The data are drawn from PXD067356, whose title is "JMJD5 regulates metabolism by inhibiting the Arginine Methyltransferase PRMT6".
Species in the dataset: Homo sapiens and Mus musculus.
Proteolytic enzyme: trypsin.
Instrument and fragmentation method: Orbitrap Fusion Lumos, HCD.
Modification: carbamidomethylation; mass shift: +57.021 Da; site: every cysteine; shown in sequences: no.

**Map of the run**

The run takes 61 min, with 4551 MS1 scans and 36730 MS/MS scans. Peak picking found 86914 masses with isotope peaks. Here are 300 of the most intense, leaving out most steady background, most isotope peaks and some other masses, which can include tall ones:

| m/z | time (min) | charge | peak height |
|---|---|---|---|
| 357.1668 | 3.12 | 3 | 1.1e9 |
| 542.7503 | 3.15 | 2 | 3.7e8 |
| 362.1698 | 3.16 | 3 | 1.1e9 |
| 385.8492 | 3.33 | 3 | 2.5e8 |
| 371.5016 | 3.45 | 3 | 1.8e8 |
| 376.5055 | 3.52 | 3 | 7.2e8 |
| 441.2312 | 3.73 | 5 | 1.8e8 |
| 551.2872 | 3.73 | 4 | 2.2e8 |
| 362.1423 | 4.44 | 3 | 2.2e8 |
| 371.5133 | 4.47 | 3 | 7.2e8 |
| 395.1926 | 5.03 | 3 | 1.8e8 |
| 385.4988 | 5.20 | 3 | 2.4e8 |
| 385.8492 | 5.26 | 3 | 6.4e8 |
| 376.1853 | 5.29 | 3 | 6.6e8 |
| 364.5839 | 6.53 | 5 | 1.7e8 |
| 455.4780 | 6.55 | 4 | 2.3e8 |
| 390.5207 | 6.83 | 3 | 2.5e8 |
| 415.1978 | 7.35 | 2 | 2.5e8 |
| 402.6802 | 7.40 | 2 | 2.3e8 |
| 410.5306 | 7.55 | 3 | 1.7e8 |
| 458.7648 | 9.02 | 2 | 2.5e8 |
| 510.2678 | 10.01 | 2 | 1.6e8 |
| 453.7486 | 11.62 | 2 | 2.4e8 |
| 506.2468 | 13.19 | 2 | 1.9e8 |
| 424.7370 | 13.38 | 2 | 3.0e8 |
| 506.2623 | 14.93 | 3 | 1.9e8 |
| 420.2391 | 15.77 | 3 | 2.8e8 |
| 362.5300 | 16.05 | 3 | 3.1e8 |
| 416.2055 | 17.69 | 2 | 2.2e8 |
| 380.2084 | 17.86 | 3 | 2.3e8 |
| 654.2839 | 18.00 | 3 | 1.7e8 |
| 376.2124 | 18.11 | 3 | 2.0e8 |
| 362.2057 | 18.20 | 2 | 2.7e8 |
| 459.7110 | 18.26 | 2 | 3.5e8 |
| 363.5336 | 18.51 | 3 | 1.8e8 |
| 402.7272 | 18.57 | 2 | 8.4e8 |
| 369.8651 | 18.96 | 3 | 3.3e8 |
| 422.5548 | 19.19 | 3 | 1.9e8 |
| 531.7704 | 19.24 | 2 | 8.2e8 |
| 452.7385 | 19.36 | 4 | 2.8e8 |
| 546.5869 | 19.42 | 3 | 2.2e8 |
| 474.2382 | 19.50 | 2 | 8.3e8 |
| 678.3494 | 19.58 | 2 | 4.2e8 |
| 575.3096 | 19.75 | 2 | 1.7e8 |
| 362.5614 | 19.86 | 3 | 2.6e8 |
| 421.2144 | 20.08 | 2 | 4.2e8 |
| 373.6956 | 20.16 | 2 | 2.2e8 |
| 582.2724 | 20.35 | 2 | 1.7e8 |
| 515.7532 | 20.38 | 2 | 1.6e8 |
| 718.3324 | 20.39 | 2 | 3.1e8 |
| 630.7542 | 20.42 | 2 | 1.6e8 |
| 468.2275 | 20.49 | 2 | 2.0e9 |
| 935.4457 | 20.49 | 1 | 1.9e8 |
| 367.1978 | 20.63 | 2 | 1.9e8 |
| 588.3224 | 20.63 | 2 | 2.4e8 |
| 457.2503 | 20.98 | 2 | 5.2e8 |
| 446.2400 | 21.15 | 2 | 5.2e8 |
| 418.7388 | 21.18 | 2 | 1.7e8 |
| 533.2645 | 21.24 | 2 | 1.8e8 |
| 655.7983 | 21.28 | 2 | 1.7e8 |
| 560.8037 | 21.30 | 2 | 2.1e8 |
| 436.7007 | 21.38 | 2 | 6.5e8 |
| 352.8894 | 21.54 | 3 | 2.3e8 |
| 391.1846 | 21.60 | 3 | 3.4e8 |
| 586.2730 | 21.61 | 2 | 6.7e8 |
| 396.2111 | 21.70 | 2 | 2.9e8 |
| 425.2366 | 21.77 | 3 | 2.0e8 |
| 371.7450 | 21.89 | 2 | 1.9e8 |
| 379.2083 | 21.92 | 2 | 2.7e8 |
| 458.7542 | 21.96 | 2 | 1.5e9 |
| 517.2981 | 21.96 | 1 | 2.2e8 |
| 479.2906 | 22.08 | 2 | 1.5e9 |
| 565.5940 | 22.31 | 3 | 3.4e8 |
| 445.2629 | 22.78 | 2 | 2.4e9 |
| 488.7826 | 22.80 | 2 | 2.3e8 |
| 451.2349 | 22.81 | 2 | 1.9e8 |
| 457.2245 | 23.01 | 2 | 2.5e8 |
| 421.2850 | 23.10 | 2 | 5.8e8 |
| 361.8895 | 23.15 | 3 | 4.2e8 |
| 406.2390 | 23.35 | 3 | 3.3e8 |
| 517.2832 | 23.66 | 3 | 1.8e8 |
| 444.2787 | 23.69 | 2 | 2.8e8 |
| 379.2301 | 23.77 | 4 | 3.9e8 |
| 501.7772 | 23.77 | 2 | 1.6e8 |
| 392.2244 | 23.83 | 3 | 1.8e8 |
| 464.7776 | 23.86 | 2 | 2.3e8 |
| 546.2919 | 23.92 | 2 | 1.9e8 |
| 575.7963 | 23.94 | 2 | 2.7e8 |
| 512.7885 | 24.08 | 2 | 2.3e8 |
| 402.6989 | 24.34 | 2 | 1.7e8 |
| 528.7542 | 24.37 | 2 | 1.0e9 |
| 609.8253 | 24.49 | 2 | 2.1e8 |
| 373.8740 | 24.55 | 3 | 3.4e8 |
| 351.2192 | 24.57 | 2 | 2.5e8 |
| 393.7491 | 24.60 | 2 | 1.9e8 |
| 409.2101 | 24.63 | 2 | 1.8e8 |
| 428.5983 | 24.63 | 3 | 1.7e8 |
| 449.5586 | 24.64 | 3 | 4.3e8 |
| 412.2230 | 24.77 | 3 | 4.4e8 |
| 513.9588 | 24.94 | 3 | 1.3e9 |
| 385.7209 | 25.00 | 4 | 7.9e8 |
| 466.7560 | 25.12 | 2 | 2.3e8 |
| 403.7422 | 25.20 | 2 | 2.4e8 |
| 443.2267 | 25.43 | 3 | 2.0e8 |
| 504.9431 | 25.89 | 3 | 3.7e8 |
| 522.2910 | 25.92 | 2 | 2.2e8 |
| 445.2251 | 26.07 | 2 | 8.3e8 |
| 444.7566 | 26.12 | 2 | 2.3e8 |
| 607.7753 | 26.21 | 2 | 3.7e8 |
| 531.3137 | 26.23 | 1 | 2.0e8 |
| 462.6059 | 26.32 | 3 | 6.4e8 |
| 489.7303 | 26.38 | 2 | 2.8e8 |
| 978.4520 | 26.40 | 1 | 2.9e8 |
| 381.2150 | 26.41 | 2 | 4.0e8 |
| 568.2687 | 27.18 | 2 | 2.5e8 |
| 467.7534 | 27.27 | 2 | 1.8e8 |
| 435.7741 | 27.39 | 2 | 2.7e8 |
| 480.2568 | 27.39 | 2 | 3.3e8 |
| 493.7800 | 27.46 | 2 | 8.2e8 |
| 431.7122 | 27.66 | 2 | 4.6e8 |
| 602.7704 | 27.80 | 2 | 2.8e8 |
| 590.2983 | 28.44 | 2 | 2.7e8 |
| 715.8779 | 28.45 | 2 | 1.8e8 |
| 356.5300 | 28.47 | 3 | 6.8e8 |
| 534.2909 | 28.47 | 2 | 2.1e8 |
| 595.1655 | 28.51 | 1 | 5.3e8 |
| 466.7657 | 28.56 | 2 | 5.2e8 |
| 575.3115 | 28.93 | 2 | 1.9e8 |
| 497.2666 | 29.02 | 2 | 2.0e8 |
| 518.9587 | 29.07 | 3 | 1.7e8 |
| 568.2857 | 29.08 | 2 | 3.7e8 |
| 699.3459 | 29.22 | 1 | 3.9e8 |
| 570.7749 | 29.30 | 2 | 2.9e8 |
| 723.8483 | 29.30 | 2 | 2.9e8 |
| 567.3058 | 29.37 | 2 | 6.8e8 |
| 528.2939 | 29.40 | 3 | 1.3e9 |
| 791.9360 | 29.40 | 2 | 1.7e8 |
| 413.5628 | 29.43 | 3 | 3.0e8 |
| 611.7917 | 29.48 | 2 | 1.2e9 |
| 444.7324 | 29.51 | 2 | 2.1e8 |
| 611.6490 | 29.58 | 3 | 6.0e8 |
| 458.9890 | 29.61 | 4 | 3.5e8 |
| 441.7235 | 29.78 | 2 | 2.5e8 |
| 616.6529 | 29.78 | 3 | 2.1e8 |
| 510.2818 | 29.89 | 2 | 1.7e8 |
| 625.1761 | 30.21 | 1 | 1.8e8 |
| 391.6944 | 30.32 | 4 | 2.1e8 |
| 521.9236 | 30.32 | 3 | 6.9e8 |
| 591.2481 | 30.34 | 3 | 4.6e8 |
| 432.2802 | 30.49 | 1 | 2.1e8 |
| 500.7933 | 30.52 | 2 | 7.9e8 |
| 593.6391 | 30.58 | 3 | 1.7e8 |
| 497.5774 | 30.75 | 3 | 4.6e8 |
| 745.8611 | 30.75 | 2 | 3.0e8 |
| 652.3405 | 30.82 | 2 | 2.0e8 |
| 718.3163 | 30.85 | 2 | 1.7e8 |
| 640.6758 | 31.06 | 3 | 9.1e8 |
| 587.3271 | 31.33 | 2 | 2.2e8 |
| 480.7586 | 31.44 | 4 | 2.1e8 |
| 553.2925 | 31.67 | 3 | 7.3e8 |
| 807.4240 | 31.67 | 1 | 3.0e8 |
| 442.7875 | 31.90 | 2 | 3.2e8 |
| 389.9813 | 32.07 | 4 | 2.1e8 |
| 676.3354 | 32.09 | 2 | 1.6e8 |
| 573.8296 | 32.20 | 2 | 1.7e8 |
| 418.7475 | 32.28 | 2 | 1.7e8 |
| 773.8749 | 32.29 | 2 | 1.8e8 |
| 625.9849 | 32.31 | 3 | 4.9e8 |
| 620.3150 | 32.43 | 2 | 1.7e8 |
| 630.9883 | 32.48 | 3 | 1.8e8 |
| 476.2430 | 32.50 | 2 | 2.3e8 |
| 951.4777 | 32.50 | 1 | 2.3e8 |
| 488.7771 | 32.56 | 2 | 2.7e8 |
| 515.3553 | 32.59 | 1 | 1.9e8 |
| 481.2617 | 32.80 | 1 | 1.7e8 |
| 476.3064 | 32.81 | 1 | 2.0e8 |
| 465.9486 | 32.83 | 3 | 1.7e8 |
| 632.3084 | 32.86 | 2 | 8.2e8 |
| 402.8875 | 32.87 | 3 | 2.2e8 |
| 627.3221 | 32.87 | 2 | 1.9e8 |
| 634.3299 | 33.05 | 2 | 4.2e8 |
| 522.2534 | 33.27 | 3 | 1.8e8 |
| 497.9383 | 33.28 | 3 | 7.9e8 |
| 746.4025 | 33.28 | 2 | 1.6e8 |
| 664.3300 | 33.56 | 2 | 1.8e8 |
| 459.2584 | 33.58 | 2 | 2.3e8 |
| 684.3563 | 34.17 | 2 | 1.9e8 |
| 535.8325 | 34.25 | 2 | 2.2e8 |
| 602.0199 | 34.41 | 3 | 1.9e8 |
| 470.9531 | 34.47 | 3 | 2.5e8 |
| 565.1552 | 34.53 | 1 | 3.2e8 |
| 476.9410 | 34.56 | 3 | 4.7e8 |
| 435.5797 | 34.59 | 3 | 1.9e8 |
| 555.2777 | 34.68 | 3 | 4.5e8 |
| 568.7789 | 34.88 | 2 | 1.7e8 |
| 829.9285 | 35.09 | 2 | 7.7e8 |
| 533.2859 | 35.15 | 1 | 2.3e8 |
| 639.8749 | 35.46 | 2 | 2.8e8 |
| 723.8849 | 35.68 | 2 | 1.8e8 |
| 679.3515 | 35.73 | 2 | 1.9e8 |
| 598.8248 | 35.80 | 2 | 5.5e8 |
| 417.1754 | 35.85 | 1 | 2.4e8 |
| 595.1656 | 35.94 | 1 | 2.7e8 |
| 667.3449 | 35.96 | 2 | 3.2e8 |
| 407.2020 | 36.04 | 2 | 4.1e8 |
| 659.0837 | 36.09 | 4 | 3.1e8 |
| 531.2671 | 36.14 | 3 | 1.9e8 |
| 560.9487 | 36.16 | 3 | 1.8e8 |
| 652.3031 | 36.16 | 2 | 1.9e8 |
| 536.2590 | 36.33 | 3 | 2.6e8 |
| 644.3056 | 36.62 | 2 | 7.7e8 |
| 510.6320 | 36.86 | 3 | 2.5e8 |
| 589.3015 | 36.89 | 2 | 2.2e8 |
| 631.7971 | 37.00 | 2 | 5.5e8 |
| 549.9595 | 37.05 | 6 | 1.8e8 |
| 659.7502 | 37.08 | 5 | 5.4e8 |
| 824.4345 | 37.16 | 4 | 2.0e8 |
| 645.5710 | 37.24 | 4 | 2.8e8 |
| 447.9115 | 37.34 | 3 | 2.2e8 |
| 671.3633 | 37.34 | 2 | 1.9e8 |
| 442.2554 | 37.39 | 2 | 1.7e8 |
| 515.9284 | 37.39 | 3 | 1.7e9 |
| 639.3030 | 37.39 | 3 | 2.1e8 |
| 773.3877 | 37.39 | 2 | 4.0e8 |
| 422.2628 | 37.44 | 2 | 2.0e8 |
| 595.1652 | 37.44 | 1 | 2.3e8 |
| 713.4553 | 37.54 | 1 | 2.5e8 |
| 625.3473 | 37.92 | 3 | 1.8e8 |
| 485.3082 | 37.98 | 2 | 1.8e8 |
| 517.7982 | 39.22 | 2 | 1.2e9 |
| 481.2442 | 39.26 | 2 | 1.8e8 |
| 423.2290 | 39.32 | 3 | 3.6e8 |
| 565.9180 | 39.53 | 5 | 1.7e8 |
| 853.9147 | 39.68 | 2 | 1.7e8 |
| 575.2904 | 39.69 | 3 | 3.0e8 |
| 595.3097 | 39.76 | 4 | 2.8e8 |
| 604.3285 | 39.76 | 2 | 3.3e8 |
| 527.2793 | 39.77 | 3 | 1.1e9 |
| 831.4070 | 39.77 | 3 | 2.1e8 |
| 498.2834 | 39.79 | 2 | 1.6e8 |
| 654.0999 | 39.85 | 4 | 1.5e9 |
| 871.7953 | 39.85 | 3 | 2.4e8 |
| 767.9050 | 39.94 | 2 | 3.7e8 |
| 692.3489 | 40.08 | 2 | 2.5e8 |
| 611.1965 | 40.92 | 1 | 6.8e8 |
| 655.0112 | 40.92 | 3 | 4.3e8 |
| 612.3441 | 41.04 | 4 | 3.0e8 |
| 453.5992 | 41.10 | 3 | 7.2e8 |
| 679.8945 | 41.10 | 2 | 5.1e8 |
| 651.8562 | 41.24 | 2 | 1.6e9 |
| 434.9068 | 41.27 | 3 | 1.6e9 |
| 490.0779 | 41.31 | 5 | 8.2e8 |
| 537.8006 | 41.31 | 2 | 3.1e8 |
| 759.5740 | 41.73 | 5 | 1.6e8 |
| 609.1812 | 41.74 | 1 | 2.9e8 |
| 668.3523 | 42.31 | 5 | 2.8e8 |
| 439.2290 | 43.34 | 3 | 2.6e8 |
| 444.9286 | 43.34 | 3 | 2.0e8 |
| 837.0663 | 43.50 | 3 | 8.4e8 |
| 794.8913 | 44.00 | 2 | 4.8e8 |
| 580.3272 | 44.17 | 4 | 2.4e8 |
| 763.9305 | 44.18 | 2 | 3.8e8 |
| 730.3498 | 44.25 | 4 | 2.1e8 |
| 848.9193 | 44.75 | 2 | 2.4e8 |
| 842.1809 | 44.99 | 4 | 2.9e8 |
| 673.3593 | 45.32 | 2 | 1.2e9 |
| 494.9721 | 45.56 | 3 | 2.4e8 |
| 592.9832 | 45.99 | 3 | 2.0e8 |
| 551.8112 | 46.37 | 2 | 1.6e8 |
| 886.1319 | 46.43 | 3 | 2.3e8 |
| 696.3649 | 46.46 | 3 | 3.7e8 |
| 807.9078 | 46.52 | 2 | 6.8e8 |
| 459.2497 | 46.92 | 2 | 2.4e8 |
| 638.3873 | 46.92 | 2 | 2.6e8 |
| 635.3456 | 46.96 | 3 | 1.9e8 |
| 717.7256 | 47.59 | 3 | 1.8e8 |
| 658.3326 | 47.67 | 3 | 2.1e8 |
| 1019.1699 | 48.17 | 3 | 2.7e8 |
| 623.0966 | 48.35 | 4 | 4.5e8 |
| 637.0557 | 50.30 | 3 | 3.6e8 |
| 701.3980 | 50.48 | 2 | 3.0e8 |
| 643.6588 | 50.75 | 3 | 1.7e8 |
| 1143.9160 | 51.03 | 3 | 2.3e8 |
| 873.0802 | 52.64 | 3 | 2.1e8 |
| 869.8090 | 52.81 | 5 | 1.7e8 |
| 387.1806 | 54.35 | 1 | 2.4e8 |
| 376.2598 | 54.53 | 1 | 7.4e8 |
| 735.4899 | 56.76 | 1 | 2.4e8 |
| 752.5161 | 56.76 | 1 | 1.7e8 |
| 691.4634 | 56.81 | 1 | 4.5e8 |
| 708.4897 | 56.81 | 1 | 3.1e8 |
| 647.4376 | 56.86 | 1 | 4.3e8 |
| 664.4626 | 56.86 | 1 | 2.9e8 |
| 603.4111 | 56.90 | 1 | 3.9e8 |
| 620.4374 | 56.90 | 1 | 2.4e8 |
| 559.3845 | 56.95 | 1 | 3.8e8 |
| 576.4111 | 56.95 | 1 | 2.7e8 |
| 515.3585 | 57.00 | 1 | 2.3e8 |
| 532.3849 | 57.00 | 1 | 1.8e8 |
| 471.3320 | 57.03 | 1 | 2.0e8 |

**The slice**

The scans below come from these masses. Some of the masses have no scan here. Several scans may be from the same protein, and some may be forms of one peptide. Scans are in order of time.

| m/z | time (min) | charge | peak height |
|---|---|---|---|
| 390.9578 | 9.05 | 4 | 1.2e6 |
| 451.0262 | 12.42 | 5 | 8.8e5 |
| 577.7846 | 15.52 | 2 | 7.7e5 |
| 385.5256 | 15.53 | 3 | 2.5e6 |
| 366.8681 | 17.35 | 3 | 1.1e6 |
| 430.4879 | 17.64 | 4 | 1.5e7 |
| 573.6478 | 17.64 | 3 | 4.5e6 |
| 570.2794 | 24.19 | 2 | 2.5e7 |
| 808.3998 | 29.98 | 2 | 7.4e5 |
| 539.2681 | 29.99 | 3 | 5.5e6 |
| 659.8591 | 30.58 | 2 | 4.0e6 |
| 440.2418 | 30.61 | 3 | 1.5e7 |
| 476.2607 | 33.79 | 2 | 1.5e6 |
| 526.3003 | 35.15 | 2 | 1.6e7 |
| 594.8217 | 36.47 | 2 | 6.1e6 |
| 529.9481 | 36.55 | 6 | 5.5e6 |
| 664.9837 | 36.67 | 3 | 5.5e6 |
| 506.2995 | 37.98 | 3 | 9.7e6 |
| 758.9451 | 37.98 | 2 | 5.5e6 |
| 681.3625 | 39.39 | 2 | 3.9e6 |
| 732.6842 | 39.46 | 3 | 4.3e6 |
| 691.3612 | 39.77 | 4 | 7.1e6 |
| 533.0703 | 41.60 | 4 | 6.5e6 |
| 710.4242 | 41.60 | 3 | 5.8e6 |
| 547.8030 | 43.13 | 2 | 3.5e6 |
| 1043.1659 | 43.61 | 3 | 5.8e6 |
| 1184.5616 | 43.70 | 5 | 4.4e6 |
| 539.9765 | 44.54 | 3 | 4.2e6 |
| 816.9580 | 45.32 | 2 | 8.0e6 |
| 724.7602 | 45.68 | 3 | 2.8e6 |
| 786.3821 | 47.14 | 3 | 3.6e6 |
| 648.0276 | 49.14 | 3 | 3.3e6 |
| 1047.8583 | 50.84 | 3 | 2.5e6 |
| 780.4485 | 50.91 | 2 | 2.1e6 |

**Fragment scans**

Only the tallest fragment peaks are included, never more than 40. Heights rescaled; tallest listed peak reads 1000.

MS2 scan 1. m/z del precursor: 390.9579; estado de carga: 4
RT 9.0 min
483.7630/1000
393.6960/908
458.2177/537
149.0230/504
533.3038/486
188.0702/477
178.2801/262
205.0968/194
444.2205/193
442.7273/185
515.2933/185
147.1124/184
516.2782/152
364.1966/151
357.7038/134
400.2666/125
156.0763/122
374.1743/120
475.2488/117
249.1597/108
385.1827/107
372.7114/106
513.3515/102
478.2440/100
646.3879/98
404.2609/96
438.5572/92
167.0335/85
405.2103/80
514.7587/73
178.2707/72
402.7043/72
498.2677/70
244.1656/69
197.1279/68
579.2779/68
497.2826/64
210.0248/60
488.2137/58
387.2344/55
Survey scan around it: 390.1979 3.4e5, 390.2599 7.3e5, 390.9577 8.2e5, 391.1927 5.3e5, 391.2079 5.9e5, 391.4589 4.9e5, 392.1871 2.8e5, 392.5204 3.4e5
Putative peptide: RERTQDEIERTK
Confidence: almost certain
Fragment ions: y1 147.1124 | b6-17^2 385.1827 | y3-17 387.2344 | b6^2 393.6960 | y3 404.2609 | b10^3 438.5572 | b7^2 458.2177 | b8^2 514.7587 | y4-18 515.2933 | y4-17 516.2782 | y4 533.3038 | b9^2 579.2779 | y5 646.3879

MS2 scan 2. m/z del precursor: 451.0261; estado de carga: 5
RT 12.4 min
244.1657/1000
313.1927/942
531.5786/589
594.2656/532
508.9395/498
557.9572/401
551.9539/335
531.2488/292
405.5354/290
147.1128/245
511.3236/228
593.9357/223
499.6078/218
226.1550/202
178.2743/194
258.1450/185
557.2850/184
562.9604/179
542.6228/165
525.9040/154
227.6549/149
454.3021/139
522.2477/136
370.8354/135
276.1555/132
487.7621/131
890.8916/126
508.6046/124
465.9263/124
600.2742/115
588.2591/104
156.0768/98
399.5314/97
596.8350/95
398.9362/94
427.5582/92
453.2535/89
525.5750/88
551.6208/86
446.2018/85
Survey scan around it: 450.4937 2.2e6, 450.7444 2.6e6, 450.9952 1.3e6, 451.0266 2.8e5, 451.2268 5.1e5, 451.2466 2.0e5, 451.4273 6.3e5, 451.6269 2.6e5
Putative peptide: QEGHRHTNAGHRNNMGPIPK
Confidence: about even
Fragment ions: y1 147.1128 | y2-18 226.1550 | y4^2 227.6549 | y2 244.1657 | y4 454.3021 | y5 511.3236 | b16-17^2 890.8916

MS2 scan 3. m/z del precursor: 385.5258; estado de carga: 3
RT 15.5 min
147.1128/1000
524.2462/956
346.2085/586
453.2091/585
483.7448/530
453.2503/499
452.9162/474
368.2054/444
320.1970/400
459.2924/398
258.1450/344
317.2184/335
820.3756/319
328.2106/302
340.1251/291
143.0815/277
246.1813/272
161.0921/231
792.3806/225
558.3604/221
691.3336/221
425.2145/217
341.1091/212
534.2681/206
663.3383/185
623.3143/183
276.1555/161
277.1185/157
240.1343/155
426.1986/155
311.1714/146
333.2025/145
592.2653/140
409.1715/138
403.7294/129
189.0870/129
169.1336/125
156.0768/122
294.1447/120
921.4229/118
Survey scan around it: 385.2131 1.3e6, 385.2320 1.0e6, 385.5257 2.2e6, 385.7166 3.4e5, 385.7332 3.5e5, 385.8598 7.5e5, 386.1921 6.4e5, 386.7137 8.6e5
Putative peptide: STCQRFVEK
Confidence: almost certain
Fragment ions: y1 147.1128 | a2 161.0921 | b2 189.0870 | y2-18 258.1450 | y2 276.1555 | y6^2 403.7294 | y7^2 483.7448 | y8^2 534.2681 | CQRF internal 592.2653
Probably mixed in: NPVIAQK [z=2] - b3 311.1714 | y3 346.2085 | y4 459.2924 | y5 558.3604

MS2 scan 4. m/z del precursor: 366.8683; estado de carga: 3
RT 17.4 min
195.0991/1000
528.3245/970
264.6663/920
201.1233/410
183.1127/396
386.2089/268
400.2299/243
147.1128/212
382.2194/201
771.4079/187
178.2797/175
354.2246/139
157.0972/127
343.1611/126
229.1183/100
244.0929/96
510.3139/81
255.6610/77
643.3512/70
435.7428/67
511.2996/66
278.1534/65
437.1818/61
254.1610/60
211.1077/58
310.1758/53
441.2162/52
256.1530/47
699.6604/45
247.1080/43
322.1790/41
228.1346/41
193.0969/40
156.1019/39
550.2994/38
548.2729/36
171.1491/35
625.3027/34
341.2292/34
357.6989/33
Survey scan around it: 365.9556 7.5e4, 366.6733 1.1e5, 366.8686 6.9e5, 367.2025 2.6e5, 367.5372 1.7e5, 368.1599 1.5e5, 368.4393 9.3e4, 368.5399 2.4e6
Putative peptide: EVVGADPRGAK
Confidence: almost certain
Fragment ions: y1 147.1128 | VG internal 157.0972 | a2 201.1233 | b2-18 211.1077 | VGA internal 228.1346 | b2 229.1183 | GAD internal 244.0929 | PR internal 254.1610 | y5-17^2 256.1530 | y5^2 264.6663 | b3-18 310.1758 | y6^2 322.1790 | VGAD internal 343.1611 | y7^2 357.6989 | PRGA internal 382.2194 | y8^2 386.2089 | y9^2 435.7428 | y5-17 511.2996 | y5 528.3245 | y6 643.3512 | y8 771.4079

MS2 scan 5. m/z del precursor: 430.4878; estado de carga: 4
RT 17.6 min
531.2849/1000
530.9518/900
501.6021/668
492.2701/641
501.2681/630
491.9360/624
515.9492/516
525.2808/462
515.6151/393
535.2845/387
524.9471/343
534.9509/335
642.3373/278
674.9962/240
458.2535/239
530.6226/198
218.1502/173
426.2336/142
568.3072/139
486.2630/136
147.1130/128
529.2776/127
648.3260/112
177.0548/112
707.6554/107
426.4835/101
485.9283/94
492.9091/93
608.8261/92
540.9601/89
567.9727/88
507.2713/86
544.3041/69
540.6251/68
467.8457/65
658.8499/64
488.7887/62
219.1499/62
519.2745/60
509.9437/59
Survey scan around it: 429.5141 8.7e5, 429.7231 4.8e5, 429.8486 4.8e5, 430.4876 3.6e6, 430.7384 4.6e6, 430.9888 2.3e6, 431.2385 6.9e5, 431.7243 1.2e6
Putative peptide: VFRAVRETQEREAK
Confidence: almost certain
Fragment ions: y1 147.1130 | y2 218.1502 | a2 219.1499 | parent-17^4 426.2336 | parent-17^4 isotope 426.4835 | b11^3 458.2535 | y4-17 486.2630 | b12^3 501.2681 | b12^3 isotope 501.6021 | b13^3 524.9471 | b13^3 isotope 525.2808 | y13^3 540.6251 | y13^3 isotope 540.9601 | b9^2 544.3041 | b10^2 608.8261 | y11^2 658.8499

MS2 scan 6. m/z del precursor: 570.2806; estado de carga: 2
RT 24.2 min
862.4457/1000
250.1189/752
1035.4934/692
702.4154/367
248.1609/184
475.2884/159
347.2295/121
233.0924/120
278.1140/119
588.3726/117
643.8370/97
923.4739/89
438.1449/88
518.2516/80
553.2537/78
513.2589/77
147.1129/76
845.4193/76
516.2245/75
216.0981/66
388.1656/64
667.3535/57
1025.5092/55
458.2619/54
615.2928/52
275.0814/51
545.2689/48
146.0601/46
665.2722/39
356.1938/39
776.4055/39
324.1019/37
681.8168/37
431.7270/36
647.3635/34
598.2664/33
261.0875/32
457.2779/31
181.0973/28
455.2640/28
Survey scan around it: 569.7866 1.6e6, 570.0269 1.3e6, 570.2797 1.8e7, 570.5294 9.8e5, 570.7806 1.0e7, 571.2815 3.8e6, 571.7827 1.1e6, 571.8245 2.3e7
Putative peptide: NYCNIQVTK
Confidence: almost certain
Fragment ions: y1 147.1129 | y2 248.1609 | a2 250.1189 | b2-17 261.0875 | CN internal 275.0814 | b2 278.1140 | YC internal 324.1019 | y3 347.2295 | NIQ internal 356.1938 | CNI internal 388.1656 | y7^2 431.7270 | b3 438.1449 | NIQV internal 455.2640 | y4-18 457.2779 | y4-17 458.2619 | y4 475.2884 | y8^2 513.2589 | CNIQ internal 516.2245 | y5 588.3726 | b5 665.2722 | y6 702.4154 | y7-17 845.4193 | y7 862.4457 | y8 1025.5092

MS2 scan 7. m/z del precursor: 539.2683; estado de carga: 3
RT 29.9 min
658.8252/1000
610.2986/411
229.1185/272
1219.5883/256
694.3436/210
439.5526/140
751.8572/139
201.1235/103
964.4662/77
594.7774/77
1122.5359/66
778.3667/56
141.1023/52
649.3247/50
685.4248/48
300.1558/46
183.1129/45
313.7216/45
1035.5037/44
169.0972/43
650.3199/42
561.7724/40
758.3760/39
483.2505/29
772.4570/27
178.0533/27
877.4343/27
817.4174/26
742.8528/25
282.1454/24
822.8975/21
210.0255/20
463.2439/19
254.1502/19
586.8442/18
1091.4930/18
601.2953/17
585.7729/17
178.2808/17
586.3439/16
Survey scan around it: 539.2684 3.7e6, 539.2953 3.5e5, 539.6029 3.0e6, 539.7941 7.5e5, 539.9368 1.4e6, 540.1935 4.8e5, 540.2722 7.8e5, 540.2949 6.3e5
Putative peptide: IDAPPSASVEWCRK
Confidence: almost certain
Fragment ions: AP-28 internal 141.1023 | AP internal 169.0972 | a2 201.1235 | b2 229.1185 | b3-18 282.1454 | b3 300.1558 | y11^3 439.5526 | y3 463.2439 | y9^2 561.7724 | y10-18^2 601.2953 | y10^2 610.2986 | y4 649.3247 | y11^2 658.8252 | y12^2 694.3436 | y13-18^2 742.8528 | y13^2 751.8572 | y5 778.3667 | y6 877.4343 | y7 964.4662 | y8 1035.5037 | y9 1122.5359 | y10 1219.5883

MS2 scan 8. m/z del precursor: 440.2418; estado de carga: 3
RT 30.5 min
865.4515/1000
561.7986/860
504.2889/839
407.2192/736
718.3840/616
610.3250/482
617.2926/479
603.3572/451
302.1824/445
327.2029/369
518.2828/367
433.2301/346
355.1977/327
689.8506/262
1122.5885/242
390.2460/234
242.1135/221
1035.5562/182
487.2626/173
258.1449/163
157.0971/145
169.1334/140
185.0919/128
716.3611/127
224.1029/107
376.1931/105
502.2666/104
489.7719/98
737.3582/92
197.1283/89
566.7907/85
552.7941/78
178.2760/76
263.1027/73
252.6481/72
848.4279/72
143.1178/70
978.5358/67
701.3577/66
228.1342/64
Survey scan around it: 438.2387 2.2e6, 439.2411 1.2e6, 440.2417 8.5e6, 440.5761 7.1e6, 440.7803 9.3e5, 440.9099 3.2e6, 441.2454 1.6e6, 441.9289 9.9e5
Putative peptide: VPSGIFDVNSRK
Confidence: almost certain
Fragment ions: PS-28 internal 157.0971 | a2 169.1334 | PS internal 185.0919 | b2 197.1283 | PSG-18 internal 224.1029 | PSG internal 242.1135 | y4^2 252.6481 | SGI internal 258.1449 | FD internal 263.1027 | y5^2 302.1824 | PSGI internal 355.1977 | y3 390.2460 | y11^3 407.2192 | y7^2 433.2301 | y4-17 487.2626 | y8^2 489.7719 | PSGIF internal 502.2666 | y4 504.2889 | y9^2 518.2828 | y10-18^2 552.7941 | y10^2 561.7986 | y5 603.3572 | y11^2 610.3250 | PSGIFD internal 617.2926 | y6-17 701.3577 | b7 716.3611 | y6 718.3840 | y7-17 848.4279 | y7 865.4515 | y8 978.5358 | y9 1035.5562 | y10 1122.5885

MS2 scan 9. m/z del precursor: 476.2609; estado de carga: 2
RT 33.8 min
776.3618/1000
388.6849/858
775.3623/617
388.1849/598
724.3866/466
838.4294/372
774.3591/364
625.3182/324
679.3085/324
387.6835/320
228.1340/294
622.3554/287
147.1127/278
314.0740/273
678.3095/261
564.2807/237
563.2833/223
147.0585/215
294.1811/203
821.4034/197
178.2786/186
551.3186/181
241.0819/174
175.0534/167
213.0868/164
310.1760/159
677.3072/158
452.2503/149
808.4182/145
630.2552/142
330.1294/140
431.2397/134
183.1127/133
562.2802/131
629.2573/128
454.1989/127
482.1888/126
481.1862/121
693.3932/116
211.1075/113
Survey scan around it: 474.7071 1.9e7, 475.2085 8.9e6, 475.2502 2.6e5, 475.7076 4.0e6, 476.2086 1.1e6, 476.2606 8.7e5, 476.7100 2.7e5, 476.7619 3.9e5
Putative peptide: LNVSDLYK
Confidence: almost certain
Fragment ions: y1 147.1127 | b2-17 211.1075 | b2 228.1340 | y2 310.1760 | y5 625.3182 | y6 724.3866 | y7-17 821.4034 | y7 838.4294

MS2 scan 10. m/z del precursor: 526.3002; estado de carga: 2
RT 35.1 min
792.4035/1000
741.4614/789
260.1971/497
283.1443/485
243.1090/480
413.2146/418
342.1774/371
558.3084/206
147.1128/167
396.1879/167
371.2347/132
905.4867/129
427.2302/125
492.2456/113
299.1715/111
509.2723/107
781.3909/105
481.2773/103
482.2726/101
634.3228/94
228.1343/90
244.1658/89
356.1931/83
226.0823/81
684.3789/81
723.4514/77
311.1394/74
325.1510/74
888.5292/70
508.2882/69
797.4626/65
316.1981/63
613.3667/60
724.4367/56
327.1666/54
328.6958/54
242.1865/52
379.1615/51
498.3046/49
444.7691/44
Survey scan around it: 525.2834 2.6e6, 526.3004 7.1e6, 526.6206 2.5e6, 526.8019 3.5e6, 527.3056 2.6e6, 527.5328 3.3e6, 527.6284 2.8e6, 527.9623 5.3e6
Putative peptide: YFPRLDLK
Confidence: highly likely
Fragment ions: y1 147.1128 | y2-18 242.1865 | y2 260.1971 | a2 283.1443 | b2 311.1394 | y6^2 371.2347 | y7^2 444.7691 | PRLD internal 482.2726 | RLDL internal 498.3046 | y6-18 723.4514 | y6-17 724.4367 | y6 741.4614 | b6 792.4035 | y7 888.5292 | b7 905.4867

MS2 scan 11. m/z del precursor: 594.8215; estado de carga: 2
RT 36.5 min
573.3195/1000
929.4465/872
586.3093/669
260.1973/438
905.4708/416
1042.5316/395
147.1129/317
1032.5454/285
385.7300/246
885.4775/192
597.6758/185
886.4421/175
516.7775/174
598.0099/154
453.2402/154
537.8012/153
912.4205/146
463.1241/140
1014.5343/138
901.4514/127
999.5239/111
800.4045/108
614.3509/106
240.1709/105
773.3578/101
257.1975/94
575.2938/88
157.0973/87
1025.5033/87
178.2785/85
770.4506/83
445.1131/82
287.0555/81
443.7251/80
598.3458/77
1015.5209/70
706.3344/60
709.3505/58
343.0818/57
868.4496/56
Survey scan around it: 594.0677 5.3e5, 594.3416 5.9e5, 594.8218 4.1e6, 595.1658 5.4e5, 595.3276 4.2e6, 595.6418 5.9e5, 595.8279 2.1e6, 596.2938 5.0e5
Putative peptide: [Carbamyl]-LFDRPQELK
Confidence: highly likely
Fragment ions: y1 147.1129 | b1 157.0973 | y2 260.1973 | y6^2 385.7300 | y8^2 516.7775 | b4 575.2938 | parent-17^2 586.3093 | y5 614.3509 | y6 770.4506 | b6 800.4045 | y7-17 868.4496 | y7 885.4775 | a7 901.4514 | b7-17 912.4205 | b7 929.4465 | y8-18 1014.5343 | y8-17 1015.5209 | b8-17 1025.5033 | y8 1032.5454 | b8 1042.5316

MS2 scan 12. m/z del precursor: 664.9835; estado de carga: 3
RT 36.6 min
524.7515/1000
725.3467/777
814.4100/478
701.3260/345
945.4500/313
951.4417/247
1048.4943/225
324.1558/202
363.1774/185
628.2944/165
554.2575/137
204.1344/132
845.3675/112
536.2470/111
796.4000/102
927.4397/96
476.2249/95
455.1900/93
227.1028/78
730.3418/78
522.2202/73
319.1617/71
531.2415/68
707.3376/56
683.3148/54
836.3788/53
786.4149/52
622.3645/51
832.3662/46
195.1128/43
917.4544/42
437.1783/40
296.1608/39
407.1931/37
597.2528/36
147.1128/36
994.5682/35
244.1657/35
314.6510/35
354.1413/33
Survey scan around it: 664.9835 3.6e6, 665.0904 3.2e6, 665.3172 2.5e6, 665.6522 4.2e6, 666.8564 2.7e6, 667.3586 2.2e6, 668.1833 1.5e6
Putative peptide: SEHTVFIMPPEPPPDDGK
Confidence: almost certain
Fragment ions: y1 147.1128 | PP internal 195.1128 | y2 204.1344 | PE internal 227.1028 | y6^2 314.6510 | y3 319.1617 | PPE internal 324.1558 | b3 354.1413 | y7^2 363.1774 | PPPD internal 407.1931 | b4-18 437.1783 | b4 455.1900 | y9^2 476.2249 | PPPDD internal 522.2202 | y10^2 524.7515 | y5 531.2415 | b5-18 536.2470 | b5 554.2575 | y6 628.2944 | b6-18 683.3148 | b6 701.3260 | y7-18 707.3376 | y7 725.3467 | a7 786.4149 | b7-18 796.4000 | b7 814.4100 | y8-18 836.3788 | a8 917.4544 | b8-18 927.4397 | b8 945.4500 | y9 951.4417 | y10 1048.4943

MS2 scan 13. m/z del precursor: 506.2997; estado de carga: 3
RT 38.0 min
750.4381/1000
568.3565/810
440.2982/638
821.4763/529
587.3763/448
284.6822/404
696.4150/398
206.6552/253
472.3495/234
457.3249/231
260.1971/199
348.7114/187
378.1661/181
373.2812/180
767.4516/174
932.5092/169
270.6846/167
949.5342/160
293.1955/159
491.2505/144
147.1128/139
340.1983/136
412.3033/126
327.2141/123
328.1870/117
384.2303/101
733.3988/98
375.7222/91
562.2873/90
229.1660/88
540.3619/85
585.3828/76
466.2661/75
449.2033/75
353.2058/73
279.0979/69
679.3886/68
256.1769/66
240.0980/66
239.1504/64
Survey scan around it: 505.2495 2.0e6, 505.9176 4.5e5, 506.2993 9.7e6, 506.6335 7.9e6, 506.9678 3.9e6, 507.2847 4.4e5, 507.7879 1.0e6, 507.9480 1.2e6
Putative peptide: VRALQQAYDVLIK
Confidence: almost certain
Fragment ions: y1 147.1128 | b2-17 239.1504 | b2 256.1769 | y2 260.1971 | YD internal 279.0979 | b5^2 284.6822 | b3 327.2141 | DVL internal 328.1870 | b6-17^2 340.1983 | b6^2 348.7114 | y3 373.2812 | y6^2 375.7222 | YDV internal 378.1661 | b7^2 384.2303 | a4 412.3033 | b4 440.2982 | AYDV internal 449.2033 | y8-18^2 466.2661 | y4 472.3495 | YDVL internal 491.2505 | a5 540.3619 | b5 568.3565 | y5 587.3763 | b6-17 679.3886 | b6 696.4150 | y6 750.4381 | b7 767.4516 | y7 821.4763 | y8-17 932.5092 | y8 949.5342

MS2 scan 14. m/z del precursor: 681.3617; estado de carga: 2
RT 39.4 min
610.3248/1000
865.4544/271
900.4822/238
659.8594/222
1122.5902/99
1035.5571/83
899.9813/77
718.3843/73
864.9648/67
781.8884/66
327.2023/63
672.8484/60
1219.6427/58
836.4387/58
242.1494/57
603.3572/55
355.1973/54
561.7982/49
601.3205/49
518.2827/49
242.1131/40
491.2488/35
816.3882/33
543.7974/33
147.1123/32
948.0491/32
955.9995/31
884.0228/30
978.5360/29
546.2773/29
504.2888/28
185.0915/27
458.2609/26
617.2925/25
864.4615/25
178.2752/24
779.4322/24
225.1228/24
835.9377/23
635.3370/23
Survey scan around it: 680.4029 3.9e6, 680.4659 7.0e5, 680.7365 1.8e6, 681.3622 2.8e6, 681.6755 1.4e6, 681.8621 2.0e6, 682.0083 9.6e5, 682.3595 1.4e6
Against scan 8, this peptide measures about 43.01 Da heavier. The peaks in common include scan 8's y6, y7, y8, y9, y9^2, y10, y10^2 and y11^2.
Putative peptide: [Carbamyl]-VPSGIFDVNSRK
Confidence: highly likely
Fragment ions: y1 147.1123 | PS internal 185.0915 | PSG internal 242.1131 | PSGI internal 355.1973 | y4 504.2888 | y9^2 518.2827 | y10^2 561.7982 | y11-18^2 601.3205 | y5 603.3572 | y11^2 610.3248 | PSGIFD internal 617.2925 | parent-17^2 672.8484 | y6 718.3843 | y7 865.4544 | y8 978.5360 | y9 1035.5571 | y10 1122.5902 | y11 1219.6427

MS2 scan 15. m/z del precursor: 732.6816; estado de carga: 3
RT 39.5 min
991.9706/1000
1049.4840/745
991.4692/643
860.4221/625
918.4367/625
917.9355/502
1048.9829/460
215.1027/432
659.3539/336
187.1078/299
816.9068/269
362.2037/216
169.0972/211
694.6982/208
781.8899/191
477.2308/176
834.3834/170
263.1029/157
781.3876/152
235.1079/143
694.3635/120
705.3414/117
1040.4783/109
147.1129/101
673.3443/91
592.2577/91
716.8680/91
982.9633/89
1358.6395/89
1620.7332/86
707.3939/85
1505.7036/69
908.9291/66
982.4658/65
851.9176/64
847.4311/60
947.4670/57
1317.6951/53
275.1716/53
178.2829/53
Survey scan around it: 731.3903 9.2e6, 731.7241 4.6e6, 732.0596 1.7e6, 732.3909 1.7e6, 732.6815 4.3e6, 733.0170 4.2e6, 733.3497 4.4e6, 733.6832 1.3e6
Putative peptide: VDFDSAEDTRLIELDDSQK
Confidence: almost certain
Fragment ions: y1 147.1129 | a2 187.1078 | b2 215.1027 | DF-28 internal 235.1079 | DF internal 263.1029 | y2 275.1716 | y3 362.2037 | y4 477.2308 | y5 592.2577 | y11^2 659.3539 | y6 705.3414 | y12^2 716.8680 | y13^2 781.3876 | y13^2 isotope 781.8899 | y14^2 816.9068 | y7 834.3834 | y15-17^2 851.9176 | y8 947.4670 | y17-18^2 982.4658 | y17-17^2 982.9633 | y17^2 991.4692 | y17^2 isotope 991.9706 | y18-17^2 1040.4783 | y18^2 1048.9829 | y18^2 isotope 1049.4840 | y11 1317.6951

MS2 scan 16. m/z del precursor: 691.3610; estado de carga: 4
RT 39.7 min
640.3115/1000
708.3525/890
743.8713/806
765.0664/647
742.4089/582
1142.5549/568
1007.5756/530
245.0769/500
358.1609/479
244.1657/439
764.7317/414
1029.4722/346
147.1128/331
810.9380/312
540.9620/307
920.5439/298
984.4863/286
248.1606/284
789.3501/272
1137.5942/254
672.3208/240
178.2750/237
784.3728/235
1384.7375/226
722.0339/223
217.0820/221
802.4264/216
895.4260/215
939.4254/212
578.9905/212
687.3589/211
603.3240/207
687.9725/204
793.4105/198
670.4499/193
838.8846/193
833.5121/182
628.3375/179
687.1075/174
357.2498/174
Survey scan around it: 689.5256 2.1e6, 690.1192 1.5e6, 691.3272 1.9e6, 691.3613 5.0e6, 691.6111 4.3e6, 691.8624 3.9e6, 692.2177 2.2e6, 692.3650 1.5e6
Putative peptide: DELIKDDAEIHVPEEQAARELITK
Confidence: highly likely
Fragment ions: y1 147.1128 | a2 217.0820 | b2 245.0769 | y2 248.1606 | b3 358.1609 | y14^3 540.9620 | b11^2 640.3115 | parent-17^4 687.1075 | parent-17^4 isotope 687.3589 | y19^3 722.0339 | y13^2 742.4089 | y20^3 764.7317 | y20^3 isotope 765.0664 | y21^3 802.4264 | y14^2 810.9380 | b9 1029.4722 | y20-18^2 1137.5942 | b10 1142.5549 | y12 1384.7375

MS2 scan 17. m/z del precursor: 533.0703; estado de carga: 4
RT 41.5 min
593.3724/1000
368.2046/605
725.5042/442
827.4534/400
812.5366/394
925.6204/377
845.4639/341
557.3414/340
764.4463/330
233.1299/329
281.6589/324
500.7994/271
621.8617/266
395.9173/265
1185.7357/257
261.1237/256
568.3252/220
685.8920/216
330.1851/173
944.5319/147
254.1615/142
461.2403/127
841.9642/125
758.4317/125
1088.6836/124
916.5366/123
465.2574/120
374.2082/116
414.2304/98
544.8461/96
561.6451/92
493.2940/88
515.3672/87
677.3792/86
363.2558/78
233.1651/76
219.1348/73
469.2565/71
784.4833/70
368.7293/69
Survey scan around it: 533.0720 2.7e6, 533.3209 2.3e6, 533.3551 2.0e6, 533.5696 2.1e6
Putative peptide: RPNPPPVSVPYLSPLVLRK
Confidence: almost certain
Fragment ions: b4^2 233.1299 | b2 254.1615 | PY internal 261.1237 | b5^2 281.6589 | b6^2 330.1851 | y6^2 363.2558 | b3 368.2046 | PYL internal 374.2082 | y10^3 395.9173 | b8-18^2 414.2304 | PYLS internal 461.2403 | b4 465.2574 | y4 515.3672 | y9^2 544.8461 | y10^2 593.3724 | y6 725.5042 | b7 758.4317 | y14^2 784.4833 | y7 812.5366 | b8-18 827.4534 | b8 845.4639 | a9 916.5366 | y8 925.6204 | b9 944.5319 | y9 1088.6836 | y10 1185.7357

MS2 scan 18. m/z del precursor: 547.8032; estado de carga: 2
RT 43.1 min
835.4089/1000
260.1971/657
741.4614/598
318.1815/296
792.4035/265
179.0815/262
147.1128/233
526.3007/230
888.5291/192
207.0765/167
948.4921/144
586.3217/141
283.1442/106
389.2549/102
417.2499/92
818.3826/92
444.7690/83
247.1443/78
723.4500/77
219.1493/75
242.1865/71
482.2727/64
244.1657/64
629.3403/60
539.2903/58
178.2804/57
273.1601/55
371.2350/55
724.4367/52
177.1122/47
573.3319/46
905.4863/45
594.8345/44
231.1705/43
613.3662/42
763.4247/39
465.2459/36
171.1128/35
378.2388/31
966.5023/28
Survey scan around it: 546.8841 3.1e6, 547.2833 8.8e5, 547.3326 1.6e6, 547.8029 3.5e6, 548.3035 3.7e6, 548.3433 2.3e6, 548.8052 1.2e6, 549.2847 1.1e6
Compared with scan 10, the neutral mass is about 43.01 Da heavier. Recurring here: scan 10's y1, y2, y6, y6^2, y7 and y7^2. Shifted by that mass: scan 10's b6 to 835.4089, b7 to 948.4921.
Putative peptide: [Carbamyl]-YFPRLDLK
Confidence: highly likely
Fragment ions: y1 147.1128 | a1 179.0815 | b1 207.0765 | y2-18 242.1865 | y2 260.1971 | y6^2 371.2350 | y7^2 444.7690 | PRLD internal 482.2727 | parent-17^2 539.2903 | y6-18 723.4500 | y6-17 724.4367 | y6 741.4614 | b6-17 818.3826 | b6 835.4089 | y7 888.5291 | b7 948.4921

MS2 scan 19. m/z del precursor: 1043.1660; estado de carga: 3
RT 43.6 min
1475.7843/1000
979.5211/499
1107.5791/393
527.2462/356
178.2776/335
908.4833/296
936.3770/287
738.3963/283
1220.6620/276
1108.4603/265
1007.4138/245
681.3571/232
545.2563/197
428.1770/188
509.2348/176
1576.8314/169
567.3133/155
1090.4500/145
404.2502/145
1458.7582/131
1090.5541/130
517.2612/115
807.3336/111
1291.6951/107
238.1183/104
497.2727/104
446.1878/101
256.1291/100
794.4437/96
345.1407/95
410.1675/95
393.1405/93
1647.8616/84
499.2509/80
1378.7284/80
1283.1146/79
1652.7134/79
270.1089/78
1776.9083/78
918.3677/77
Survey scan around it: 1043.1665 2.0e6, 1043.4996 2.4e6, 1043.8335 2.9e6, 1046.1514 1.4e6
Putative peptide: SAGETVPEGYTCVEATPSALQANLNYGSLK
Confidence: almost certain
Fragment ions: PSA-18 internal 238.1183 | PSA internal 256.1291 | b4 345.1407 | y4 404.2502 | b5-18 428.1770 | b5 446.1878 | PSALQ internal 497.2727 | a6 517.2612 | b6-18 527.2462 | b6 545.2563 | y5 567.3133 | y6 681.3571 | y14^2 738.3963 | y7 794.4437 | y8 908.4833 | y9 979.5211 | y10-17 1090.5541 | y10 1107.5791 | y11 1220.6620 | y24-18^2 1283.1146 | y12 1291.6951 | y13 1378.7284 | y14-17 1458.7582 | y14 1475.7843 | y15 1576.8314 | y16 1647.8616 | b16 1652.7134 | y17 1776.9083

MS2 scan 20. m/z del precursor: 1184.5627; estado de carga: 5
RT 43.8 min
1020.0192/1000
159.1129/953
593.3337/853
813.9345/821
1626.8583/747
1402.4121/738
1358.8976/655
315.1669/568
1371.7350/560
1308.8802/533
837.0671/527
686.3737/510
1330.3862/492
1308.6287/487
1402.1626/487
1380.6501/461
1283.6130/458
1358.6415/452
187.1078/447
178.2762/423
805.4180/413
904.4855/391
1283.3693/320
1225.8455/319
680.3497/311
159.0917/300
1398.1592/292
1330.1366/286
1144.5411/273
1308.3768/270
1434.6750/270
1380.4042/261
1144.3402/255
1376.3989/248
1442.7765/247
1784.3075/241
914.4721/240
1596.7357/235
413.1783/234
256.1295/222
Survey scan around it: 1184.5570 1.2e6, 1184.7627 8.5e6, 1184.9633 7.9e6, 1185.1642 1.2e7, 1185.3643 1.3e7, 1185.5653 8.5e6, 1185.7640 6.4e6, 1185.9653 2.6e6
Putative peptide: none found

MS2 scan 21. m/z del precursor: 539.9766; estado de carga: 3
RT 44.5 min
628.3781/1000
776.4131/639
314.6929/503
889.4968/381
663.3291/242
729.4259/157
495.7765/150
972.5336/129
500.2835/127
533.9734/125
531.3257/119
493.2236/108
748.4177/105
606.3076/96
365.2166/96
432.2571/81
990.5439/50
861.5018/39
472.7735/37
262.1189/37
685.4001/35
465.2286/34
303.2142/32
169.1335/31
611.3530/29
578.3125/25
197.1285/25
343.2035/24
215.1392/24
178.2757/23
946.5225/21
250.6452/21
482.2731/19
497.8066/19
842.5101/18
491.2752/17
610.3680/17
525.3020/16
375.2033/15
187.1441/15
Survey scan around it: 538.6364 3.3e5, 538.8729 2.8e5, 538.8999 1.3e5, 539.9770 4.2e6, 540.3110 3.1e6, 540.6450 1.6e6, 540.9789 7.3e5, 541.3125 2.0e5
Putative peptide: [Gln->pyro-Glu]-QLMHLGLLTPVERK
Confidence: almost certain
Fragment ions: LT-28 internal 187.1441 | a2 197.1285 | LT internal 215.1392 | y2 303.2142 | y5^2 314.6929 | y6^2 365.2166 | y3 432.2571 | a4 465.2286 | PVER internal 482.2731 | b4 493.2236 | b9^2 495.7765 | y9-18^2 497.8066 | y4 531.3257 | parent-18^3 533.9734 | a5 578.3125 | b5 606.3076 | y5-18 610.3680 | y5-17 611.3530 | y5 628.3781 | b6 663.3291 | y6 729.4259 | a7 748.4177 | b7 776.4131 | y7 842.5101 | a8 861.5018 | b8 889.4968 | b9-18 972.5336 | b9 990.5439

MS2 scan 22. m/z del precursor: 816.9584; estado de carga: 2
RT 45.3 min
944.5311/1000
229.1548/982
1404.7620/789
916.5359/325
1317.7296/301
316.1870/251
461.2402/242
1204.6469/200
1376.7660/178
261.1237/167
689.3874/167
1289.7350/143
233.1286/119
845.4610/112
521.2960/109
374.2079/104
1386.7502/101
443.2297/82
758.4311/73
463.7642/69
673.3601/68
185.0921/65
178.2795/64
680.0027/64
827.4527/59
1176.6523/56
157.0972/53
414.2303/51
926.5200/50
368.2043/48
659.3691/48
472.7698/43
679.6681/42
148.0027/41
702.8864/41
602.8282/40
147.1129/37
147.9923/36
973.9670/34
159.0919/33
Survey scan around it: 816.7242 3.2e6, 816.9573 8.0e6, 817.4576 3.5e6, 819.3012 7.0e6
Compared with scan 17, this peptide measures about 496.35 Da lighter. Recurring here: that scan's b3, b7, b8 and b9. Moved by the same mass: scan 17's y6 to 229.1548 (y2 here), y7 to 316.1870 (y3 here), y10 to 689.3874 (y6 here).
Putative peptide: RPNPPPVSVPYLSPL
Confidence: almost certain
Fragment ions: SP-28 internal 157.0972 | SP internal 185.0921 | y2 229.1548 | PY-28 internal 233.1286 | PY internal 261.1237 | y3 316.1870 | b3 368.2043 | PYL internal 374.2079 | b8-18^2 414.2303 | PYLS internal 461.2402 | b9-18^2 463.7642 | b9^2 472.7698 | b10^2 521.2960 | b11^2 602.8282 | b6 659.3691 | y6 689.3874 | b13^2 702.8864 | b7 758.4311 | b8-18 827.4527 | b8 845.4610 | a9 916.5359 | b9-18 926.5200 | b9 944.5311 | a11 1176.6523 | b11 1204.6469 | a12 1289.7350 | b12 1317.7296 | a13 1376.7660 | b13-18 1386.7502 | b13 1404.7620

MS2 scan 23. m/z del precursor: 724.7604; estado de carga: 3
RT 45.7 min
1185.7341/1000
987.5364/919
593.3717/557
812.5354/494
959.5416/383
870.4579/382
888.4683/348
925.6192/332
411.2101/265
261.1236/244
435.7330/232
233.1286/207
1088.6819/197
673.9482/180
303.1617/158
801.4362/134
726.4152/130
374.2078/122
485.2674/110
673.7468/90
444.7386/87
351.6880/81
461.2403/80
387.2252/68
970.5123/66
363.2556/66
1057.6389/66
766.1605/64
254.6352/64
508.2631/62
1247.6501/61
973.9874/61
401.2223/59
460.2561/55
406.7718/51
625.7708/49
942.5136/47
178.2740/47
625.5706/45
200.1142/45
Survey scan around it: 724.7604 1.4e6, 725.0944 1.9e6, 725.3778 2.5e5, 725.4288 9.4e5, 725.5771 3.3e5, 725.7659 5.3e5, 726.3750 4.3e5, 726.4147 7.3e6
Against scan 17, the neutral mass is about 43.01 Da heavier. Shared peaks include scan 17's y6^2, y7, y8, y9, y10 and y10^2. Shifted by that mass, divided by the ion's charge: scan 17's b3 to 411.2101, b4 to 508.2631, b4^2 to 254.6352, b5^2 to 303.1617, b6^2 to 351.6880.
Putative peptide: [Carbamyl]-RPNPPPVSVPYLSPLVLRK
Confidence: highly likely
Fragment ions: b1 200.1142 | PY-28 internal 233.1286 | b4^2 254.6352 | PY internal 261.1236 | b5^2 303.1617 | b6^2 351.6880 | y6^2 363.2556 | PYL internal 374.2078 | b7^2 401.2223 | y7^2 406.7718 | b3 411.2101 | b8-18^2 435.7330 | b8^2 444.7386 | PYLS internal 461.2403 | b9-18^2 485.2674 | b4 508.2631 | y10^2 593.3717 | b7 801.4362 | y7 812.5354 | b8-18 870.4579 | b8 888.4683 | y8 925.6192 | a9 959.5416 | b9-17 970.5123 | b9 987.5364 | y9 1088.6819 | y10 1185.7341 | b11 1247.6501

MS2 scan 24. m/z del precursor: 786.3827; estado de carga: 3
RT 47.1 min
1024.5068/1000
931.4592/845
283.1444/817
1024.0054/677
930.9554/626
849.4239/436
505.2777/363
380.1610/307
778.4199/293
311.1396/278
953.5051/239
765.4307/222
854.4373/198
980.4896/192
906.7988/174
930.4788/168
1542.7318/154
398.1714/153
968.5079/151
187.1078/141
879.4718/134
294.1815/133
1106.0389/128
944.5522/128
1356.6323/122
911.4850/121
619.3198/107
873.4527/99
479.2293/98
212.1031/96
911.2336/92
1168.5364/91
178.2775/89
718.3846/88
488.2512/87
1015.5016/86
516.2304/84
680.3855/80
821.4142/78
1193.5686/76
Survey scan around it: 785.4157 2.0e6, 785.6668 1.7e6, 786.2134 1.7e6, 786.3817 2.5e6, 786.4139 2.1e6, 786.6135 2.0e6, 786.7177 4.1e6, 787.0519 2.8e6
Putative peptide: FYSVYGSGQRAFDLFNPNFK
Confidence: highly likely
Fragment ions: SV internal 187.1078 | NP internal 212.1031 | a2 283.1444 | y2 294.1815 | b2 311.1396 | b3-18 380.1610 | b3 398.1714 | b4-18 479.2293 | y4-17 488.2512 | y4 505.2777 | y5 619.3198 | y15^2 849.4239 | y7 879.4718 | y16^2 930.9554 | y16^2 isotope 931.4592 | y17^2 980.4896 | y18-17^2 1015.5016 | y18^2 1024.0054 | y18^2 isotope 1024.5068

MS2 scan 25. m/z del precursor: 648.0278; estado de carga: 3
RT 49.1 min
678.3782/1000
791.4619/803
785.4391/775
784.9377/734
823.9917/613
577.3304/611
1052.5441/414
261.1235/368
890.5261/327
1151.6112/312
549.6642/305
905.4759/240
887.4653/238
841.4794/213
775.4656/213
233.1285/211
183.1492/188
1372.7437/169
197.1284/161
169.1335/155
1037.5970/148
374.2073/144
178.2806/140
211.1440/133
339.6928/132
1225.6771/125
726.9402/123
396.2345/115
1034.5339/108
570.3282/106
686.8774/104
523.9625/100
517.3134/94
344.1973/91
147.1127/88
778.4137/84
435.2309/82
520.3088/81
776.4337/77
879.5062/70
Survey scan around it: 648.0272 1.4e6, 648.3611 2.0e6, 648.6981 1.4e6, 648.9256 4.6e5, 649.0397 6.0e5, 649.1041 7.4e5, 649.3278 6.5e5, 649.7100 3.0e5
Putative peptide: YPLPVFSTFVLTGSSAKK
Confidence: almost certain
Fragment ions: y1 147.1127 | PV-28 internal 169.1335 | PL-28 internal 183.1492 | PV internal 197.1284 | PL internal 211.1440 | a2 233.1285 | b2 261.1235 | y7^2 339.6928 | PVF internal 344.1973 | b3 374.2073 | y8^2 396.2345 | y5 520.3088 | b5 570.3282 | y6 577.3304 | y7 678.3782 | y13^2 686.8774 | y15^2 784.9377 | y15^2 isotope 785.4391 | y8 791.4619 | y16^2 841.4794 | b8-18 887.4653 | y9 890.5261 | b8 905.4759 | b9-18 1034.5339 | y10 1037.5970 | b9 1052.5441 | b10 1151.6112 | y12 1225.6771 | y13 1372.7437

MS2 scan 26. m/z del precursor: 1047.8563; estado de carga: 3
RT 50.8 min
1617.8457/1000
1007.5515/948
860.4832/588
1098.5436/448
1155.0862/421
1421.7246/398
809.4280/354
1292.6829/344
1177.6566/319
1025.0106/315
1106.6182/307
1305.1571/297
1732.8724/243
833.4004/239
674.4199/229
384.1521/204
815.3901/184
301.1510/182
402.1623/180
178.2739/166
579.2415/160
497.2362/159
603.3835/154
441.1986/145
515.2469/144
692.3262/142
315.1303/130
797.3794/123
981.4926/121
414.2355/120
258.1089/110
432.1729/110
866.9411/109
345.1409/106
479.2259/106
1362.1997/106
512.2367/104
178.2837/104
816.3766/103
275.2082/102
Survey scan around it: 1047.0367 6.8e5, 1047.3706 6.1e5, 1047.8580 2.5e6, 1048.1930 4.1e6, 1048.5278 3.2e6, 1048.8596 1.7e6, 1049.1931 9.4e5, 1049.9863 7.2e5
Putative peptide: SSTGSISNVLFSTQDPVEDAVFGEATNLKK
Confidence: almost certain
Fragment ions: b3-18 258.1089 | y2 275.2082 | SNV internal 301.1510 | b4-18 315.1303 | TQD internal 345.1409 | b5-18 402.1623 | ISNV internal 414.2355 | STQD internal 432.1729 | DPVE internal 441.1986 | PVEDA internal 512.2367 | b6-18 515.2469 | y5 603.3835 | y6 674.4199 | y15^2 809.4280 | b9-18 815.3901 | b9-17 816.3766 | b9 833.4004 | y8 860.4832 | y16^2 866.9411 | y18^2 981.4926 | y9 1007.5515 | y19^2 1025.0106 | y20^2 1098.5436 | y10 1106.6182 | y21^2 1155.0862 | y11 1177.6566 | y12 1292.6829 | y24^2 1305.1571 | y13 1421.7246 | y15 1617.8457 | y16 1732.8724

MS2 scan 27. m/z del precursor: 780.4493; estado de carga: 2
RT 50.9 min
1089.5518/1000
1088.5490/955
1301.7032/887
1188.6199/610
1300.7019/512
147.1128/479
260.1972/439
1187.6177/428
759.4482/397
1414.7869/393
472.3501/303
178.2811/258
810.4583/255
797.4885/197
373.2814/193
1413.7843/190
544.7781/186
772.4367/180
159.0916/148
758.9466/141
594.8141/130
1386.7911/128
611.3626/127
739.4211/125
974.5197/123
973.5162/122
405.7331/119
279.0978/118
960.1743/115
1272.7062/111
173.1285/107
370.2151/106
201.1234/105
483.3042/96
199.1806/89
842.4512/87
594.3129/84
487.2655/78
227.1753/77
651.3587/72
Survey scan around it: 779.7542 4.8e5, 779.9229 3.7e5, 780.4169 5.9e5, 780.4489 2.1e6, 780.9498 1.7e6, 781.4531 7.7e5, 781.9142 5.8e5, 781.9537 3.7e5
Putative peptide: unknown

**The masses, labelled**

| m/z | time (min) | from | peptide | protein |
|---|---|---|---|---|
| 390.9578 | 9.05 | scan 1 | RERTQDEIERTK | MARF1 |
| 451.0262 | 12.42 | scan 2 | QEGHRHTNAGHRNNMGPIPK (uncertain) | NFX1, if the peptide is right |
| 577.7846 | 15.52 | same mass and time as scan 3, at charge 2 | STCQRFVEK | MRPS23 |
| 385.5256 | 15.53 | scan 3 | STCQRFVEK | MRPS23 |
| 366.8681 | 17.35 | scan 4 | EVVGADPRGAK | NFX1 |
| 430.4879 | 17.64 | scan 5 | VFRAVRETQEREAK | ARCN1 |
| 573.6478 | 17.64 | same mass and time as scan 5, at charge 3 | VFRAVRETQEREAK | ARCN1 |
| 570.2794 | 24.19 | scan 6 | NYCNIQVTK | ARCN1 |
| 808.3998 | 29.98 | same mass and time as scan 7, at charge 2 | IDAPPSASVEWCRK | DENND4C |
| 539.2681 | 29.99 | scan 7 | IDAPPSASVEWCRK | DENND4C |
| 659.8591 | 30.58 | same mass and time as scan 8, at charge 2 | VPSGIFDVNSRK | DENND4C |
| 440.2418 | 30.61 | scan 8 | VPSGIFDVNSRK | DENND4C |
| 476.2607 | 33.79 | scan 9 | LNVSDLYK | MARF1 |
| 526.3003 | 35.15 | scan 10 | YFPRLDLK | DENND4C |
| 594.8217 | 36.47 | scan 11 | [Carbamyl]-LFDRPQELK | DENND4C |
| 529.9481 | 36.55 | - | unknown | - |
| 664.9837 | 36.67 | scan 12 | SEHTVFIMPPEPPPDDGK | DENND4C |
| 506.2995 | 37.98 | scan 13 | VRALQQAYDVLIK | DENND4C |
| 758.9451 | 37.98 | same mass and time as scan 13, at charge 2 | VRALQQAYDVLIK | DENND4C |
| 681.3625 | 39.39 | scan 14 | [Carbamyl]-VPSGIFDVNSRK | DENND4C |
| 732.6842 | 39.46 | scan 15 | VDFDSAEDTRLIELDDSQK | DENND4C |
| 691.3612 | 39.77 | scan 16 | DELIKDDAEIHVPEEQAARELITK | DENND4C |
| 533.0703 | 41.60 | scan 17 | RPNPPPVSVPYLSPLVLRK | DENND4C |
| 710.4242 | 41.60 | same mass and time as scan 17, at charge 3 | RPNPPPVSVPYLSPLVLRK | DENND4C |
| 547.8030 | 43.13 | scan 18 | [Carbamyl]-YFPRLDLK | DENND4C |
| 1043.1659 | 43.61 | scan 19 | SAGETVPEGYTCVEATPSALQANLNYGSLK | DENND4C |
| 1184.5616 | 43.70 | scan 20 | unknown | - |
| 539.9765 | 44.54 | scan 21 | [Gln->pyro-Glu]-QLMHLGLLTPVERK | DENND4C |
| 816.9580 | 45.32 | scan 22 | RPNPPPVSVPYLSPL | DENND4C |
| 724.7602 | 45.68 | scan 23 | [Carbamyl]-RPNPPPVSVPYLSPLVLRK | DENND4C |
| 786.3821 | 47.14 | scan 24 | FYSVYGSGQRAFDLFNPNFK | MRPS23 |
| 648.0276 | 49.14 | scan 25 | YPLPVFSTFVLTGSSAKK | DENND4C |
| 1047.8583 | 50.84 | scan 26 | SSTGSISNVLFSTQDPVEDAVFGEATNLKK | DENND4C |
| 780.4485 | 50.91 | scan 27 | unknown | - |

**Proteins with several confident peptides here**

- Scans 1 and 9: 2 peptides of Meiosis regulator and mRNA stability factor 1 (MARF1, Q9Y4F3). These scans cover residues 912-919 and 1250-1261 of its 1742 residues.
- Scans 3 and 24: 2 peptides of Small ribosomal subunit protein mS23 (MRPS23, Q9Y3D9). These scans cover residues 74-102 of its 190 residues.
- Scans 5 and 6: 2 peptides of Coatomer subunit delta (ARCN1, P48444). These scans cover residues 143-156 and 477-485 of its 511 residues.
- Scans 7, 8, 10, 11, 12, 13, 14, 15, 16, 17, 18, 19, 21, 22, 23, 25 and 26: 14 peptides of DENN domain-containing protein 4C (DENND4C, Q5VZ89). These scans cover residues 52-81, 250-267, 288-301, 664-700, 710-726, 797-809, 923-946, 987-1028, 1677-1695 and 1889-1902 of its 1909 residues.